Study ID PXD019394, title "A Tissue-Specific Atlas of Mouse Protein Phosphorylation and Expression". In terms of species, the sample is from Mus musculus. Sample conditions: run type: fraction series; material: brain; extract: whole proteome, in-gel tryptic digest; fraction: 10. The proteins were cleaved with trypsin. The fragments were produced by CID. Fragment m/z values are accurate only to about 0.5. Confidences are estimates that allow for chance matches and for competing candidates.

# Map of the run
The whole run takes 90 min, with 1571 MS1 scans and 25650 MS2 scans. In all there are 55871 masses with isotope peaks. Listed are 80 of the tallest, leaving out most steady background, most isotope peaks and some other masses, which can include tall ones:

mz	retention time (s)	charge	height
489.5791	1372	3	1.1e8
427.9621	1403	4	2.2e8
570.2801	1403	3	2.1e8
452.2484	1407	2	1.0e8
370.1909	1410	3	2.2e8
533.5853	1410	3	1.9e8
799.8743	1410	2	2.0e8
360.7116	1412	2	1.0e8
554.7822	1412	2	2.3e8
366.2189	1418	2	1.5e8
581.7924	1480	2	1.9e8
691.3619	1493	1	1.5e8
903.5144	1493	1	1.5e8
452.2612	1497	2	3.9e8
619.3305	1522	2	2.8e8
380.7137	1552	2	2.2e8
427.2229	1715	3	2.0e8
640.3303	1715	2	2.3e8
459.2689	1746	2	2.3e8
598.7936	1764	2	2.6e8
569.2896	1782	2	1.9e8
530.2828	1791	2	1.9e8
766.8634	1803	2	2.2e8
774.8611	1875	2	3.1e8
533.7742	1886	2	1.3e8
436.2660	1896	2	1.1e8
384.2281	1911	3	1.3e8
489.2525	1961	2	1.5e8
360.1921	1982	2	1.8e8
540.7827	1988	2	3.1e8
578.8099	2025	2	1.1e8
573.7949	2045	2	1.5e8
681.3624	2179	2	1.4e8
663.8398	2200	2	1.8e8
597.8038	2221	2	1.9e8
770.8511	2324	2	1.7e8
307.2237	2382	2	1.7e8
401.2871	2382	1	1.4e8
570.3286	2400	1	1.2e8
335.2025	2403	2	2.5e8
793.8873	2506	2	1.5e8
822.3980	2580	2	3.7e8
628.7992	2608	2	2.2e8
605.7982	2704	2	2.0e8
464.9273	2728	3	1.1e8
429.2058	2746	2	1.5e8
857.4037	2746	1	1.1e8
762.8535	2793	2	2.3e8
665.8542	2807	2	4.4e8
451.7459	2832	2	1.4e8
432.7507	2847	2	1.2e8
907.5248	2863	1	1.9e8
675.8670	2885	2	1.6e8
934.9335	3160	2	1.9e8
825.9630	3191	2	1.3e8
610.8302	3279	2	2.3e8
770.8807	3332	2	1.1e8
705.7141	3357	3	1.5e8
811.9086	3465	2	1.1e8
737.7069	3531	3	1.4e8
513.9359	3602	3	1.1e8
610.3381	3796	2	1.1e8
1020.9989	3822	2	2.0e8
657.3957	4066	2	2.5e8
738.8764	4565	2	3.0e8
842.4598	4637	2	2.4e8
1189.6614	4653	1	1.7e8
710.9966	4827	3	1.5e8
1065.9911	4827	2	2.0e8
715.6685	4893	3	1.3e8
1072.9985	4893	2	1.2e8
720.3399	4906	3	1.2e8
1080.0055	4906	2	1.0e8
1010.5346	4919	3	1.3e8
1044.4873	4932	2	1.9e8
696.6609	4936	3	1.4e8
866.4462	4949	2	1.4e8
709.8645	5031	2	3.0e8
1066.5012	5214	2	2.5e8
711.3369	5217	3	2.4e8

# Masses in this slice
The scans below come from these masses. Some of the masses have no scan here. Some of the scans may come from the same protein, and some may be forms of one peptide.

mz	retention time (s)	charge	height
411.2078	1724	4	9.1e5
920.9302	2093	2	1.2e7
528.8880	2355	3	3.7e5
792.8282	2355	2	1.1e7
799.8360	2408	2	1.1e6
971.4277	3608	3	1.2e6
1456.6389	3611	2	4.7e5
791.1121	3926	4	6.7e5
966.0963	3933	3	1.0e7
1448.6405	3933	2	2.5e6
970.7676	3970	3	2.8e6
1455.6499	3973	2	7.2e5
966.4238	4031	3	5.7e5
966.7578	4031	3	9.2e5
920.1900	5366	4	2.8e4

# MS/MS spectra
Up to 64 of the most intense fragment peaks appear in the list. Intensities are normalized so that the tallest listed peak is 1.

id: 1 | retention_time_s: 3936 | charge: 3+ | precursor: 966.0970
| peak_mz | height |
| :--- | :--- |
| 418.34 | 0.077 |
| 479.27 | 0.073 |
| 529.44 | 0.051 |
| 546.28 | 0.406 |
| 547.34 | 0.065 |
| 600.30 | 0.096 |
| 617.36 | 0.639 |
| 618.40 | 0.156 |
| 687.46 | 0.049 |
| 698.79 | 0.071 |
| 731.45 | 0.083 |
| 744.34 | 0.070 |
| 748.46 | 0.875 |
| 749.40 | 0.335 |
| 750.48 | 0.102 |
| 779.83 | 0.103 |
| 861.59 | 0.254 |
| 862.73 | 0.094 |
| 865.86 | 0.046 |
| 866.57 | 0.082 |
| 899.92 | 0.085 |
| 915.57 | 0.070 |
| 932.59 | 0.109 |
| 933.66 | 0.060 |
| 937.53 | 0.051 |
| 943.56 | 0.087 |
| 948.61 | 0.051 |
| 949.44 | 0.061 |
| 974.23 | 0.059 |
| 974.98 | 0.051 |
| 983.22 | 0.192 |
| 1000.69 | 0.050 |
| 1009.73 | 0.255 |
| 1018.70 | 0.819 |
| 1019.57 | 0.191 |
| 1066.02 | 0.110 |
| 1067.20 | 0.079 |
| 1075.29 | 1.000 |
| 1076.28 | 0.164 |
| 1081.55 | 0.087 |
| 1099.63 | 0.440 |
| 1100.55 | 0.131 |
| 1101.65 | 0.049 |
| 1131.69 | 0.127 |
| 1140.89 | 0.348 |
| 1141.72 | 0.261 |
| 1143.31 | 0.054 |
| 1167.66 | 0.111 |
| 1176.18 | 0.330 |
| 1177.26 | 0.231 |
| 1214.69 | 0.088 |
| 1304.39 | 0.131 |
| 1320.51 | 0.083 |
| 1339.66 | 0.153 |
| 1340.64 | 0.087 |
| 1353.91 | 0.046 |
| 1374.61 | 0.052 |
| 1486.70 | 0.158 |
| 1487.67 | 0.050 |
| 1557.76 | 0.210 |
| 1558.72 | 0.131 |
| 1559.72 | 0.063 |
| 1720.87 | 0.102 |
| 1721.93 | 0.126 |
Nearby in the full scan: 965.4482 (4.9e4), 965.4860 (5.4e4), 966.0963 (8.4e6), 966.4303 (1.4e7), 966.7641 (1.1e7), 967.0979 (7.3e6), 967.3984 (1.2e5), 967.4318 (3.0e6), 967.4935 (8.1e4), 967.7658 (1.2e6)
Peptide: QEPLGSDSEGVNC(+57.02)LAYDEAIMAQQDR
Match confidence: 99%
Other candidates: none found
Fragment matches:
418.34 → y3
529.44 → y4-NH3
546.28 → y4
547.34 → y4 M+1
600.30 → y5-NH3
617.36 → y5
618.40 → y5 M+1
687.46 → b13++
731.45 → y6-NH3
748.46 → y6
749.40 → y6 M+1
779.83 → b15++
932.59 → y8
933.66 → y8 M+1
943.56 → b9
983.22 → b18++
1009.73 → b19-H2O++
1018.70 → b19++
1066.02 → b20-H2O++
1075.29 → b20++
1081.55 → b11-H2O
1099.63 → b11
1100.55 → b11 M+1
1131.69 → b21-H2O++
1140.89 → b21++
1143.31 → y20++
1176.18 → b22++
1304.39 → b24++
1320.51 → y24++
1339.66 → y11
1340.64 → y11 M+1
1486.70 → b14
1487.67 → b14 M+1
1557.76 → b15
1558.72 → b15 M+1
1720.87 → b16
1721.93 → b16 M+1

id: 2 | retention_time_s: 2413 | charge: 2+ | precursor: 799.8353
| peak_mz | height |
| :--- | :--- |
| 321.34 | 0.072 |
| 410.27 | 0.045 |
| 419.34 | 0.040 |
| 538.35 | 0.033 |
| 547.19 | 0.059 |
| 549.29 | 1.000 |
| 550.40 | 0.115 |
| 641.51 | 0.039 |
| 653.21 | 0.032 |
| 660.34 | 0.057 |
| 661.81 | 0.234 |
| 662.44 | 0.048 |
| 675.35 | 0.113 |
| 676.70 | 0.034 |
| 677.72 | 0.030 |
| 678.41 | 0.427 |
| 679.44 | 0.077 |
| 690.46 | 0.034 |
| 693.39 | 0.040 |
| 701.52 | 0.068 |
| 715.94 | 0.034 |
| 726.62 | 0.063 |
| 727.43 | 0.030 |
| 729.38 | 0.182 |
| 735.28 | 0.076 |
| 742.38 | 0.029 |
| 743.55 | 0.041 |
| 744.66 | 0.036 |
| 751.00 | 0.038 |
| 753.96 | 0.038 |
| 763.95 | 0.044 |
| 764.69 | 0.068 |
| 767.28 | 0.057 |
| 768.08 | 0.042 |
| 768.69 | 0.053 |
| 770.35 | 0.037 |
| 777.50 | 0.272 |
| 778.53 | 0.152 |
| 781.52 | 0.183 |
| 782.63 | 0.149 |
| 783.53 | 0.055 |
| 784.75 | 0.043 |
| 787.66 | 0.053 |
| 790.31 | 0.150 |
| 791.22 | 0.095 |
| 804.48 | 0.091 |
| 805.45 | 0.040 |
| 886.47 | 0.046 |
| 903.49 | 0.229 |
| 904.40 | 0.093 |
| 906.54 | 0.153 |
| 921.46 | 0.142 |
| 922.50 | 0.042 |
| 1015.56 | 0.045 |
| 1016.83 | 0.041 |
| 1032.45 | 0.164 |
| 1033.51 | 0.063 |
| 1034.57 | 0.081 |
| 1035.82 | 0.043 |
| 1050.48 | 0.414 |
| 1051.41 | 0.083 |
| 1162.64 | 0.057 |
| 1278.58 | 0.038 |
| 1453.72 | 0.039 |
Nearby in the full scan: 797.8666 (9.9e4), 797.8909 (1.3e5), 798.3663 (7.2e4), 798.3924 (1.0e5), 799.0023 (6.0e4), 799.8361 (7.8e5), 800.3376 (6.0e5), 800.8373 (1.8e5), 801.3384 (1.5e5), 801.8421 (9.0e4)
Peptide: EFC(+57.02)QQEVEPMC(+71.04)K
Match confidence: 75%
Other candidates: none found
Fragment matches:
321.34 → y2
419.34 → b3-H2O
549.29 → y4
550.40 → y4 M+1
660.34 → y5-H2O
661.81 → y10++
675.35 → b5-H2O
678.41 → y5
679.44 → y5 M+1
693.39 → b5
777.50 → y6
778.53 → y6 M+1
804.48 → b6-H2O
903.49 → b7-H2O
904.40 → b7-H2O M+1
906.54 → y7
921.46 → b7
922.50 → b7 M+1
1032.45 → b8-H2O
1034.57 → y8
1050.48 → b8
1051.41 → b8 M+1
1162.64 → y9
1278.58 → b10

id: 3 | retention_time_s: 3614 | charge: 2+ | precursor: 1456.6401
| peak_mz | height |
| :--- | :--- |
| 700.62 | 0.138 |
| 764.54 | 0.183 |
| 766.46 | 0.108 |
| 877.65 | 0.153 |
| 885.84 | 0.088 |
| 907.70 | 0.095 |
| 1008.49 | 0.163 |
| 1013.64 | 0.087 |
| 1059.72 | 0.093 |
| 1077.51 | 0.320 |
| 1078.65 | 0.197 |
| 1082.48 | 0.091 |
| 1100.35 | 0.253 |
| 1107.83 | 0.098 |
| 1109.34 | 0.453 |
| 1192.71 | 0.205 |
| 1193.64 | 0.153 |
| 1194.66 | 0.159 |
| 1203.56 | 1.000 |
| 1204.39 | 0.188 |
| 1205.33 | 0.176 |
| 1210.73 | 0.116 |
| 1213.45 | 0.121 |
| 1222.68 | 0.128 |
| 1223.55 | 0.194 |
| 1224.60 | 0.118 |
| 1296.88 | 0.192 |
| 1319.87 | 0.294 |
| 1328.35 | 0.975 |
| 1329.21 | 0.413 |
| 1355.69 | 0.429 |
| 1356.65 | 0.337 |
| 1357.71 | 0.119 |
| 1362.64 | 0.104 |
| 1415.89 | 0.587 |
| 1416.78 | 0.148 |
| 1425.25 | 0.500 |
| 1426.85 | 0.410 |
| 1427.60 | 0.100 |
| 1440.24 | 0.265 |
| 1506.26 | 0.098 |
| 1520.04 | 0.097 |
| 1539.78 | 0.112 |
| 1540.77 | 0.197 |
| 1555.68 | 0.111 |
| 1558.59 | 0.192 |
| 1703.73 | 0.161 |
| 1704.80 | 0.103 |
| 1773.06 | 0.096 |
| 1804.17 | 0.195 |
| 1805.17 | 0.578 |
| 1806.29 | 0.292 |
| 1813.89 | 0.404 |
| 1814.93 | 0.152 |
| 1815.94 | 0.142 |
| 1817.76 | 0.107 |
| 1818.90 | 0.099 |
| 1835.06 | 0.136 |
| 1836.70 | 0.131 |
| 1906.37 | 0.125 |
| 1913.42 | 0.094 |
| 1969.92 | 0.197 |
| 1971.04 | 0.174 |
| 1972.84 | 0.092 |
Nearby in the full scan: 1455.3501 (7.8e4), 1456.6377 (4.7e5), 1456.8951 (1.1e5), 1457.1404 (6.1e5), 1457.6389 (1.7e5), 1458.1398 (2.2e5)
Relative to scan 1, this peptide measures about 16.00 Da heavier. Shifted by that mass, divided by the ion's charge: scan 1's y6 to 764.54, y11 to 1355.69, y24++ to 1328.35.
Peptide: QEPLGSDSEGVNC(+57.02)LAYDEAIM(+15.99)AQQDR
Match confidence: 99%
Other candidates: none found
Fragment matches:
764.54 → y6
877.65 → y7
907.70 → y15++
1077.51 → y9
1078.65 → y9 M+1
1082.48 → b11-NH3
1192.71 → y10
1193.64 → y10 M+1
1194.66 → y21++
1213.45 → b12
1328.35 → y24++
1355.69 → y11
1356.65 → y11 M+1
1426.85 → y12
1539.78 → y13 or b15-H2O
1540.77 → b15-NH3
1703.73 → b16-NH3
1704.80 → b16-NH3 M+1
1813.89 → y15
1814.93 → y15 M+1
1817.76 → b17-H2O
1818.90 → b17-H2O M+1
1969.92 → y17
1971.04 → y17 M+1

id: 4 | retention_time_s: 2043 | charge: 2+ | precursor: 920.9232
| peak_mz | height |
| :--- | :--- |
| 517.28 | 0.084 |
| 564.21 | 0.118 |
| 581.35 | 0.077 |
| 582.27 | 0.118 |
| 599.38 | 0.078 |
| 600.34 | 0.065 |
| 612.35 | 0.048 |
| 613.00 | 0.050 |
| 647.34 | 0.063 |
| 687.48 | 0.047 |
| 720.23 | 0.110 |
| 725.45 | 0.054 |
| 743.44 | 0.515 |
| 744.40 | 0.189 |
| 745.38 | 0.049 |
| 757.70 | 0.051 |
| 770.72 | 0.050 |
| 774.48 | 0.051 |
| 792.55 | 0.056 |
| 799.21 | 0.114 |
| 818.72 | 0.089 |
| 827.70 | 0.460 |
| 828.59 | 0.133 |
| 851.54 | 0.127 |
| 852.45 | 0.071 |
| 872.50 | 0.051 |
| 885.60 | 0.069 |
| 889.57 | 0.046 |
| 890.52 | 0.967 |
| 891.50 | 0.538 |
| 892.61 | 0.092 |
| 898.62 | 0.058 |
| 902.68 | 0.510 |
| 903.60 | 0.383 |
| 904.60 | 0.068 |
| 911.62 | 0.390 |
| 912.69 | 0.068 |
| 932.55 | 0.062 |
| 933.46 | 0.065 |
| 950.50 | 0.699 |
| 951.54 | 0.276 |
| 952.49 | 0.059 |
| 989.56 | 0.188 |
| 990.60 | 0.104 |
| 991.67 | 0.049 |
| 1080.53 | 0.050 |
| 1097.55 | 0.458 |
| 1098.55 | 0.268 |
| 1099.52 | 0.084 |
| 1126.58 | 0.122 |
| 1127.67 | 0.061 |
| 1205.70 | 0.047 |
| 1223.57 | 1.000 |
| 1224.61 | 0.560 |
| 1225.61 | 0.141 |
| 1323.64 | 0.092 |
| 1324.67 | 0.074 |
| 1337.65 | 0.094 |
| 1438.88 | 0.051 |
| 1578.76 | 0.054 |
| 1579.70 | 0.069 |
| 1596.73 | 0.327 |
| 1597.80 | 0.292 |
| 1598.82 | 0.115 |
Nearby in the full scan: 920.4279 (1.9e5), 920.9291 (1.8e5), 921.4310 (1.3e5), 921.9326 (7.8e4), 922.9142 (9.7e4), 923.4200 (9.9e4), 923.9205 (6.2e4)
Peptide: GEGGTTNPHVFPEGSEPK isolated at M+1
Match confidence: 55%
Other candidates: none found
Fragment matches:
517.28 → y5
564.21 → y10++
599.38 → b7-H2O
612.35 → y11++
720.23 → y13++
725.45 → y7-H2O
743.44 → y7
744.40 → y7 M+1
799.21 → y15++ or b16++
827.70 → y16++
851.54 → b9
852.45 → b9 M+1
872.50 → y8-H2O
890.52 → y8
891.50 → y8 M+1
911.62 → prec-H2O++
932.55 → b10-H2O
933.46 → b10-NH3
950.50 → b10
951.54 → b10 M+1
989.56 → y9
990.60 → y9 M+1
1080.53 → b11-NH3
1097.55 → b11
1098.55 → b11 M+1
1126.58 → y10
1127.67 → y10 M+1
1205.70 → y11-H2O
1223.57 → y11
1224.61 → y11 M+1
1323.64 → b13
1324.67 → b13 M+1
1337.65 → y12
1438.88 → y13
1596.73 → y15 or b16

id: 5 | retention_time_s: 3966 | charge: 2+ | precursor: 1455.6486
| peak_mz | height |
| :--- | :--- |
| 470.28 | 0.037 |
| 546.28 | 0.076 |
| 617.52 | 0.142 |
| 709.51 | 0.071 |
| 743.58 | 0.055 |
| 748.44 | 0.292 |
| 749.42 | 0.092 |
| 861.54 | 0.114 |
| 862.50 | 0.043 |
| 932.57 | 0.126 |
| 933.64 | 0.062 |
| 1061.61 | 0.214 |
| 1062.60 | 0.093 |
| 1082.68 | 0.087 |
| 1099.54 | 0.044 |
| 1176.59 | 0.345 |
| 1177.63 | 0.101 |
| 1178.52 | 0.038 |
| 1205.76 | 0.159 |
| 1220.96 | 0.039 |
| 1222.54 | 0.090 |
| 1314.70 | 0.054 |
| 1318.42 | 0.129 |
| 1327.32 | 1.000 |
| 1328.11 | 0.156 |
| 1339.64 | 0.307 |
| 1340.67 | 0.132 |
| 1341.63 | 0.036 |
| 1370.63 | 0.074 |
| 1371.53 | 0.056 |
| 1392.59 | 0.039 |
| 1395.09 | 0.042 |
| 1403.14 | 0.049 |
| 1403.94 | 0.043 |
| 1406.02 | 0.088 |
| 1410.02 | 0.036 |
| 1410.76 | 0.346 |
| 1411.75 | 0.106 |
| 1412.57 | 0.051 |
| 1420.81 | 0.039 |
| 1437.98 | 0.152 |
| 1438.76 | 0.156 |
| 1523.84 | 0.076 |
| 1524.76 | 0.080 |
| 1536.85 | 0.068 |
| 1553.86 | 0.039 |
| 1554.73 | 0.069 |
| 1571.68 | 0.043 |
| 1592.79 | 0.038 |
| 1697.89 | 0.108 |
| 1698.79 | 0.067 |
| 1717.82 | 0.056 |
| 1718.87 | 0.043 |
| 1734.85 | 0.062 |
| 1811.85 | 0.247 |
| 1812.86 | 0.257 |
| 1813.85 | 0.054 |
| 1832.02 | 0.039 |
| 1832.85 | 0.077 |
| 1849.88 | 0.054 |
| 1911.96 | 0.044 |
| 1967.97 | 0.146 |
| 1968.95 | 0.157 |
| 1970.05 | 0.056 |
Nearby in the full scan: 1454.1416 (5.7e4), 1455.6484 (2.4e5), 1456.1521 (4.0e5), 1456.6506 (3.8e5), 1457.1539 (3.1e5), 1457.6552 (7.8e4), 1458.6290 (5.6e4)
Compared with scan 1, this peptide measures about 14.01 Da heavier. The peaks in common include that scan's b11, y4, y5, y6, y8 and y11. Shifted by that mass, divided by the ion's charge: scan 1's b15 to 1571.68, b16 to 1734.85, y24++ to 1327.32.
Peptide: QEPLGSDSEGVNC(+71.04)LAYDEAIMAQQDR
Match confidence: 90%
Other candidates: none found
Fragment matches:
546.28 → y4
617.52 → y5
709.51 → b7-H2O
748.44 → y6
749.42 → y6 M+1
861.54 → y7
862.50 → y7 M+1
932.57 → y8
933.64 → y8 M+1
1061.61 → y9
1062.60 → y9 M+1
1082.68 → b11-NH3
1099.54 → b11
1176.59 → y10
1177.63 → y10 M+1
1318.42 → y24-H2O++
1327.32 → y24++
1339.64 → y11
1340.67 → y11 M+1
1370.63 → b13-NH3
1371.53 → b13-NH3 M+1
1410.76 → y12
1411.75 → y12 M+1
1523.84 → y13
1524.76 → y13 M+1
1553.86 → b15-H2O
1554.73 → b15-NH3
1571.68 → b15
1697.89 → y14
1698.79 → y14 M+1
1717.82 → b16-NH3
1718.87 → b16-NH3 M+1
1734.85 → b16
1811.85 → y15
1812.86 → y15 M+1
1832.02 → b17-H2O
1832.85 → b17-NH3
1849.88 → b17
1967.97 → y17
1968.95 → y17 M+1

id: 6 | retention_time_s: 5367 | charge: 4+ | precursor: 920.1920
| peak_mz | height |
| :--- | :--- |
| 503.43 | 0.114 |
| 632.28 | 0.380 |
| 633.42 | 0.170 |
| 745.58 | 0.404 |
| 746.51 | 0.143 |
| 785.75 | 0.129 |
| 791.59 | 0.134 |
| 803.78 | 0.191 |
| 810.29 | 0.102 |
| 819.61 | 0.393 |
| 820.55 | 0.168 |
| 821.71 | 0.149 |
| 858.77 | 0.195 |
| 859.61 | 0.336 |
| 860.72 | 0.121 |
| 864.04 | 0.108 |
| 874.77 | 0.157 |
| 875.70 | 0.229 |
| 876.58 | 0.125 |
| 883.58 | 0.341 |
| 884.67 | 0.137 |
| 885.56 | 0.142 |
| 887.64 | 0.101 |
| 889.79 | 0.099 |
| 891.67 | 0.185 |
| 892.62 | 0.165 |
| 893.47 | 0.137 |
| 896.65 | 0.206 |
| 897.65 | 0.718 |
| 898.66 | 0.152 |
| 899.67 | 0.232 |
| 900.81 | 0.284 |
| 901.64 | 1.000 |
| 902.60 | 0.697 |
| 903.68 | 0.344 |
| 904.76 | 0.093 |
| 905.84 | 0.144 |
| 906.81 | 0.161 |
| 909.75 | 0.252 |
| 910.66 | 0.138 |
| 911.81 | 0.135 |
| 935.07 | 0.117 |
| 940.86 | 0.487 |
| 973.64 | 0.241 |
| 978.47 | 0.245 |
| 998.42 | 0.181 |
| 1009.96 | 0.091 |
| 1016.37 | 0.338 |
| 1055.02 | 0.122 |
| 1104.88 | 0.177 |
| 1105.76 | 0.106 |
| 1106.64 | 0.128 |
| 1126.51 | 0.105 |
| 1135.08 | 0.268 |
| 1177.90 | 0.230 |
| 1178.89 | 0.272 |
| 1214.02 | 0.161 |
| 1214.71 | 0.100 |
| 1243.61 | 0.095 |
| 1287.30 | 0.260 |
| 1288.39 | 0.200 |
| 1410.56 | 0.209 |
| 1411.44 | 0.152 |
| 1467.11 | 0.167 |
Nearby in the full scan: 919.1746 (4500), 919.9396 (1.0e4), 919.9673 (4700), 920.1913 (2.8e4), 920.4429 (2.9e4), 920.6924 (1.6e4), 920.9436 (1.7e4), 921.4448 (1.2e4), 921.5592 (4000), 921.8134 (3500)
Peptide: SKEDLVSQGFTEFTIEDFHN(+0.98)TFMDLIEQVEK
Match confidence: 85%
Other candidates: none found
Fragment matches:
503.43 → y4
632.28 → y5
633.42 → y5 M+1
745.58 → y6
746.51 → y6 M+1
785.75 → b14++
858.77 → y7
887.64 → b8
897.65 → b16-H2O++
906.81 → b16++
940.86 → b24+++
973.64 → y8
998.42 → y16++
1016.37 → b26+++
1055.02 → y17++
1214.02 → b21++
1243.61 → y20++

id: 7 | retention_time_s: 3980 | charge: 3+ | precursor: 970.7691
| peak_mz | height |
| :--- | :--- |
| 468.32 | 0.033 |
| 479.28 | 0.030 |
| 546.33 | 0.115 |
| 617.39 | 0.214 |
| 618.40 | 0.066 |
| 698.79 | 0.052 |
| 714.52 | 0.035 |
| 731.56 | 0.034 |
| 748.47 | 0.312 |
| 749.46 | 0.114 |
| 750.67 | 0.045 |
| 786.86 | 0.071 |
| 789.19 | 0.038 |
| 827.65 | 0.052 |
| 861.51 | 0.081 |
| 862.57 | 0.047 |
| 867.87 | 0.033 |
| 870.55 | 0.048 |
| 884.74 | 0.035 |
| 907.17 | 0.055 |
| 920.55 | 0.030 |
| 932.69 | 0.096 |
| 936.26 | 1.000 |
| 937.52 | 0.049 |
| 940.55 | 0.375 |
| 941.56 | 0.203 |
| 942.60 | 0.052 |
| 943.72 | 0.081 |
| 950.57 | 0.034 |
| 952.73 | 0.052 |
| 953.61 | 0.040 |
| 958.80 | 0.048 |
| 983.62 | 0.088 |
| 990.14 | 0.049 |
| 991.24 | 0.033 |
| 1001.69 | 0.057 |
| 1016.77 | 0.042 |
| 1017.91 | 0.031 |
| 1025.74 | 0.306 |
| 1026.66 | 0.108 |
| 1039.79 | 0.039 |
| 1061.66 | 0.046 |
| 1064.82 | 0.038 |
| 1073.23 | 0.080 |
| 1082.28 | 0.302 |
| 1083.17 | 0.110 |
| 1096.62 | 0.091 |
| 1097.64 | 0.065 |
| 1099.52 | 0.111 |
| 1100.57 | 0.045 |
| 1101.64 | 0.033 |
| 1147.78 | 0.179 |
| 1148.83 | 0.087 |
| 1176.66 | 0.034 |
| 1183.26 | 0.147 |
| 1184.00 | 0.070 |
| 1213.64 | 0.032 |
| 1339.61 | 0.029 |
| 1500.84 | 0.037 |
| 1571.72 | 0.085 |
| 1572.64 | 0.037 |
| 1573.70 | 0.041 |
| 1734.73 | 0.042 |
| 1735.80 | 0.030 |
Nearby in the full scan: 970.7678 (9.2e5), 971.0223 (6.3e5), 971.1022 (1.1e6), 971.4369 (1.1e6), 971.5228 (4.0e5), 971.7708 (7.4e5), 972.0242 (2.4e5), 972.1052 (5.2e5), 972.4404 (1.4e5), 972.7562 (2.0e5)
The same neutral mass as scan 5, at another charge and at about the same time. The peaks in common include that scan's y4, y5, y6, y7, y8, y9, y10 and y11.
Peptide: QEPLGSDSEGVNC(+71.04)LAYDEAIMAQQDR
Match confidence: 70%
Other candidates: none found
Fragment matches:
468.32 → b4
546.33 → y4
617.39 → y5
618.40 → y5 M+1
748.47 → y6
749.46 → y6 M+1
861.51 → y7
862.57 → y7 M+1
867.87 → b16++
932.69 → y8
943.72 → b9
983.62 → b10-NH3
990.14 → b18++
1025.74 → b19++
1061.66 → y9
1073.23 → b20-H2O++
1082.28 → b20++
1099.52 → b11
1100.57 → b11 M+1
1147.78 → b21++
1176.66 → y10
1183.26 → b22++
1213.64 → b12
1339.61 → y11
1500.84 → b14
1571.72 → b15
1572.64 → b15 M+1
1734.73 → b16
1735.80 → b16 M+1

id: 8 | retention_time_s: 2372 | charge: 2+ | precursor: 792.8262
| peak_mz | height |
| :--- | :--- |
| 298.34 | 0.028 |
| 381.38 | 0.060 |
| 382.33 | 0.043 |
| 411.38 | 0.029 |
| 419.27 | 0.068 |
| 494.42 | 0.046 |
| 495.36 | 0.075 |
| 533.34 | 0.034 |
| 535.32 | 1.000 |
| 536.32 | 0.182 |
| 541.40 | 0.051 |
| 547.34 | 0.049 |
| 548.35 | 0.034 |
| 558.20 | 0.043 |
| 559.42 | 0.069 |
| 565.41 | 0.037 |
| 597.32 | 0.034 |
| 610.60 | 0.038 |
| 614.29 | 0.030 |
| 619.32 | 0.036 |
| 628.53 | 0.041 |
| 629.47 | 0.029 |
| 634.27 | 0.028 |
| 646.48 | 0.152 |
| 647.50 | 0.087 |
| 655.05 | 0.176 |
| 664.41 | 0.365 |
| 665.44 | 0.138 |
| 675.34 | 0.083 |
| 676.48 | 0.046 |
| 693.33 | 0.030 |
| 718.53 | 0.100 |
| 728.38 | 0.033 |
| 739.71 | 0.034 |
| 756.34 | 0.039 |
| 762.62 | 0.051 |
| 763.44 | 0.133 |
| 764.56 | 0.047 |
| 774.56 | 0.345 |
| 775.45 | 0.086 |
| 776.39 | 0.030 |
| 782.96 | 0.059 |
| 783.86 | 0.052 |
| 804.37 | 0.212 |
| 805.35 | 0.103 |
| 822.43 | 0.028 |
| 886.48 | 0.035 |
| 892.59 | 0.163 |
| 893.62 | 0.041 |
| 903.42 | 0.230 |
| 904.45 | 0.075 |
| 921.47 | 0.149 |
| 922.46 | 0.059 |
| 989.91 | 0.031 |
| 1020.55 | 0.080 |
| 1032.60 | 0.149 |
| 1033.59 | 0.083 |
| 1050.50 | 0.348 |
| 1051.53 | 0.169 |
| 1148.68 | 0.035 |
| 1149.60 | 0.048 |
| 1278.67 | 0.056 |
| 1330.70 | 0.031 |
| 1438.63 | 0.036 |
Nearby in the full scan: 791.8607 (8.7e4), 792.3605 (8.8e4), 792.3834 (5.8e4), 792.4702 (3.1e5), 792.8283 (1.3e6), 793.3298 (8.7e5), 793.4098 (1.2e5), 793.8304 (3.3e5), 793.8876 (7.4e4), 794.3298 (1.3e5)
Peptide: EFC(+57.02)QQEVEPMC(+57.02)K
Match confidence: 99%
Other candidates: none found
Fragment matches:
419.27 → b3-H2O
535.32 → y4
536.32 → y4 M+1
547.34 → b4-H2O
565.41 → b4
655.05 → y10++
664.41 → y5
665.44 → y5 M+1
675.34 → b5-H2O
676.48 → b5-H2O M+1
693.33 → b5
728.38 → y11++
763.44 → y6
764.56 → y6 M+1
804.37 → b6-H2O
822.43 → b6
892.59 → y7
893.62 → y7 M+1
903.42 → b7-H2O
921.47 → b7
922.46 → b7 M+1
1020.55 → y8
1032.60 → b8-H2O
1033.59 → b8-H2O M+1
1050.50 → b8
1051.53 → b8 M+1
1148.68 → y9
1278.67 → b10

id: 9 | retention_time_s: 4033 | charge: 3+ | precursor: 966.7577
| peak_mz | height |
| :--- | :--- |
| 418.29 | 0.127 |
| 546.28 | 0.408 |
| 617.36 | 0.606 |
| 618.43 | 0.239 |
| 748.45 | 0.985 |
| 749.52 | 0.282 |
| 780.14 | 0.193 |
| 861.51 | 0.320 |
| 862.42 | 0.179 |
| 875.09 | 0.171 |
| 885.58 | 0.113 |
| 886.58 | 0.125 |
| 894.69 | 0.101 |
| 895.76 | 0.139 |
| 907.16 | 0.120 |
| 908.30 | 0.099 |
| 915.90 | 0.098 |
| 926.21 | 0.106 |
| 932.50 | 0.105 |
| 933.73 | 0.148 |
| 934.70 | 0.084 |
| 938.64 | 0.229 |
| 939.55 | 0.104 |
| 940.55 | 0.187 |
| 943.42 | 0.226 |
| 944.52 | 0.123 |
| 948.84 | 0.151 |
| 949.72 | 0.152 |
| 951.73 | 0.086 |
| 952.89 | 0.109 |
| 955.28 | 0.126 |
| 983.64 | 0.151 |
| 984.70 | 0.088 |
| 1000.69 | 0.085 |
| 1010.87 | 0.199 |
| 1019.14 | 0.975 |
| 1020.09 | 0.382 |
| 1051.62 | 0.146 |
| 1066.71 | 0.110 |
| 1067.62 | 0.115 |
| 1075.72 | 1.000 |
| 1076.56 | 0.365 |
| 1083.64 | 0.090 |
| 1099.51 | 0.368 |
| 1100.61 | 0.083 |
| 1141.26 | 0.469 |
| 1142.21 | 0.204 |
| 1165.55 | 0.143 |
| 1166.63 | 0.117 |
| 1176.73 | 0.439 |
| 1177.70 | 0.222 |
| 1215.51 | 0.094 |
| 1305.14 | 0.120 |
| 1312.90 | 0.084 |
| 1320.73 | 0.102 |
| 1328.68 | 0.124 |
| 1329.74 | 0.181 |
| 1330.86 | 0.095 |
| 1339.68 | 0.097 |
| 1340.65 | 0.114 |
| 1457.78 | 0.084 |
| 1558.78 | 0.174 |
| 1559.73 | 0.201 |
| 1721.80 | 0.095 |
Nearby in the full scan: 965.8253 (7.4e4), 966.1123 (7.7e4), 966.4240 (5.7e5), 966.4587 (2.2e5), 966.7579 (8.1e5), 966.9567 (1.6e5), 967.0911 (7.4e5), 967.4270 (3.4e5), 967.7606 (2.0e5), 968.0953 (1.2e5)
Peptide: QEPLGSDSEGVN(+0.98)C(+57.02)LAYDEAIMAQQDR isolated at M+1
Match confidence: 65%
Other candidates: Q(+0.98)EPLGSDSEGVNC(+57.02)LAYDEAIMAQQDR isolated at M+1 - 15%; Q(+0.98)EPLGSDSEGVN(+0.98)C(+57.02)LAYDEAIMAQQDR - 10%
Fragment matches under the best match:
418.29 → y3
546.28 → y4
617.36 → y5
618.43 → y5 M+1
748.45 → y6
749.52 → y6 M+1
780.14 → b15++
861.51 → y7
862.42 → y7 M+1
932.50 → y8
940.55 → y16-H2O++
943.42 → b9
944.52 → b9 M+1
949.72 → y16++
983.64 → b18++
1019.14 → b19++
1066.71 → b20-H2O++
1075.72 → b20++
1099.51 → b11
1100.61 → b11 M+1
1141.26 → b21++
1176.73 → b22++ or y10
1215.51 → y22++
1320.73 → y24++
1339.68 → y11
1558.78 → b15
1559.73 → b15 M+1
1721.80 → b16

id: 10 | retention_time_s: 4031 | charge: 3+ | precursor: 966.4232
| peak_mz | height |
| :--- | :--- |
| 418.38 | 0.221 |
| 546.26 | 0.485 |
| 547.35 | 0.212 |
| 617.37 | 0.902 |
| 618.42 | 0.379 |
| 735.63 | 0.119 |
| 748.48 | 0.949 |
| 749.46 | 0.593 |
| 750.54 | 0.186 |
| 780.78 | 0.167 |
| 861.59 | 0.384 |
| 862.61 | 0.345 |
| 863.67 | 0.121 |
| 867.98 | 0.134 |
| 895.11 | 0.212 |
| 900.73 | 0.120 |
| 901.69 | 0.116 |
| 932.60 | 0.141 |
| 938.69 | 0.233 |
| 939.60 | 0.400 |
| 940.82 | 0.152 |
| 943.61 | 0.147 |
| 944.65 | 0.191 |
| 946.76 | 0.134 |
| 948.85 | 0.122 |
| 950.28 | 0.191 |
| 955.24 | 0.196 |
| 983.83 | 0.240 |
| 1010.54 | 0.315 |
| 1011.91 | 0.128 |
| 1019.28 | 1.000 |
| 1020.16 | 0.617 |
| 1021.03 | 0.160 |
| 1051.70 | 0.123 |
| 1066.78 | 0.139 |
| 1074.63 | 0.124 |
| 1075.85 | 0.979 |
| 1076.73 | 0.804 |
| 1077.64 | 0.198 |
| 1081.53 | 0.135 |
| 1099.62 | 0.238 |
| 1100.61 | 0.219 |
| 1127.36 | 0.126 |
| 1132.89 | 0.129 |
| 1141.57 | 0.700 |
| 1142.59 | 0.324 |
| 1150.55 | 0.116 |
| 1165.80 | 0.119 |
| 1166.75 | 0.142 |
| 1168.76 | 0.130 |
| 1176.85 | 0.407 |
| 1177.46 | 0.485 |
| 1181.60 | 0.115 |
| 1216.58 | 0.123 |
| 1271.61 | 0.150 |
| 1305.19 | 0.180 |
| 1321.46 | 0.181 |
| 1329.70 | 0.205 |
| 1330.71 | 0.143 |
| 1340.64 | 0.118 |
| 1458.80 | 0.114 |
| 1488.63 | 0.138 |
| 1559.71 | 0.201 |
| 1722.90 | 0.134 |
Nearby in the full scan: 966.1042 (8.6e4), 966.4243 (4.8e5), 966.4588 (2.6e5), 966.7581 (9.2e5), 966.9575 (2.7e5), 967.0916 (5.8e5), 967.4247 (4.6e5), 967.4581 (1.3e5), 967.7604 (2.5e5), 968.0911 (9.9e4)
Peptide: Q(+0.98)EPLGSDSEGVNC(+57.02)LAYDEAIMAQQDR
Match confidence: 25%
Other candidates: QEPLGSDSEGVN(+0.98)C(+57.02)LAYDEAIMAQQDR - 20%; QEPLGSDSEGVNC(+57.02)LAYDEAIMAQQDR isolated at M+1 - 5%
Fragment matches under the best match:
418.38 → y3
546.26 → y4
547.35 → y4 M+1
617.37 → y5
618.42 → y5 M+1
735.63 → b14-H2O++
748.48 → y6
749.46 → y6 M+1
861.59 → y7
932.60 → y8
944.65 → b9
983.83 → b18++
1019.28 → b19++
1066.78 → b20-H2O++
1075.85 → b20++
1176.85 → b22++ or y10
1271.61 → y23++

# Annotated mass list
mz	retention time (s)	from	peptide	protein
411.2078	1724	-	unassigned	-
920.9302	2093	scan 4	GEGGTTNPHVFPEGSEPK isolated at M+1 (uncertain)	Otub1, if the peptide is right
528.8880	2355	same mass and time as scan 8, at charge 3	EFC(+57.02)QQEVEPMC(+57.02)K	Otub1
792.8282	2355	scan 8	EFC(+57.02)QQEVEPMC(+57.02)K	Otub1
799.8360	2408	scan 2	EFC(+57.02)QQEVEPMC(+71.04)K (uncertain)	Otub1, if the peptide is right
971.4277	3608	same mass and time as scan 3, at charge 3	QEPLGSDSEGVNC(+57.02)LAYDEAIM(+15.99)AQQDR	Otub1
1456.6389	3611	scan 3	QEPLGSDSEGVNC(+57.02)LAYDEAIM(+15.99)AQQDR	Otub1
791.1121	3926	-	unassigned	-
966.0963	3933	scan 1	QEPLGSDSEGVNC(+57.02)LAYDEAIMAQQDR	Otub1
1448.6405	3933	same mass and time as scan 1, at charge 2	QEPLGSDSEGVNC(+57.02)LAYDEAIMAQQDR	Otub1
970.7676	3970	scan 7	QEPLGSDSEGVNC(+71.04)LAYDEAIMAQQDR (uncertain)	Otub1, if the peptide is right
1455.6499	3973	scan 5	QEPLGSDSEGVNC(+71.04)LAYDEAIMAQQDR	Otub1
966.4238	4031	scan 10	Q(+0.98)EPLGSDSEGVNC(+57.02)LAYDEAIMAQQDR (only a guess)	Otub1, if the peptide is right
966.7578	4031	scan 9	QEPLGSDSEGVN(+0.98)C(+57.02)LAYDEAIMAQQDR isolated at M+1 (uncertain)	Otub1
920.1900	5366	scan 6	SKEDLVSQGFTEFTIEDFHN(+0.98)TFMDLIEQVEK	Otub1

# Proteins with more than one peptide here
- Scans 1, 3, 5, 6, 8 and 9: 3 peptides of Ubiquitin thioesterase OTUB1 (Otub1, Q7TQI3). These scans cover residues 11-36, 121-151 and 202-213 of its 271 residues. Scans 2, 4, 7 and 10 may belong here too.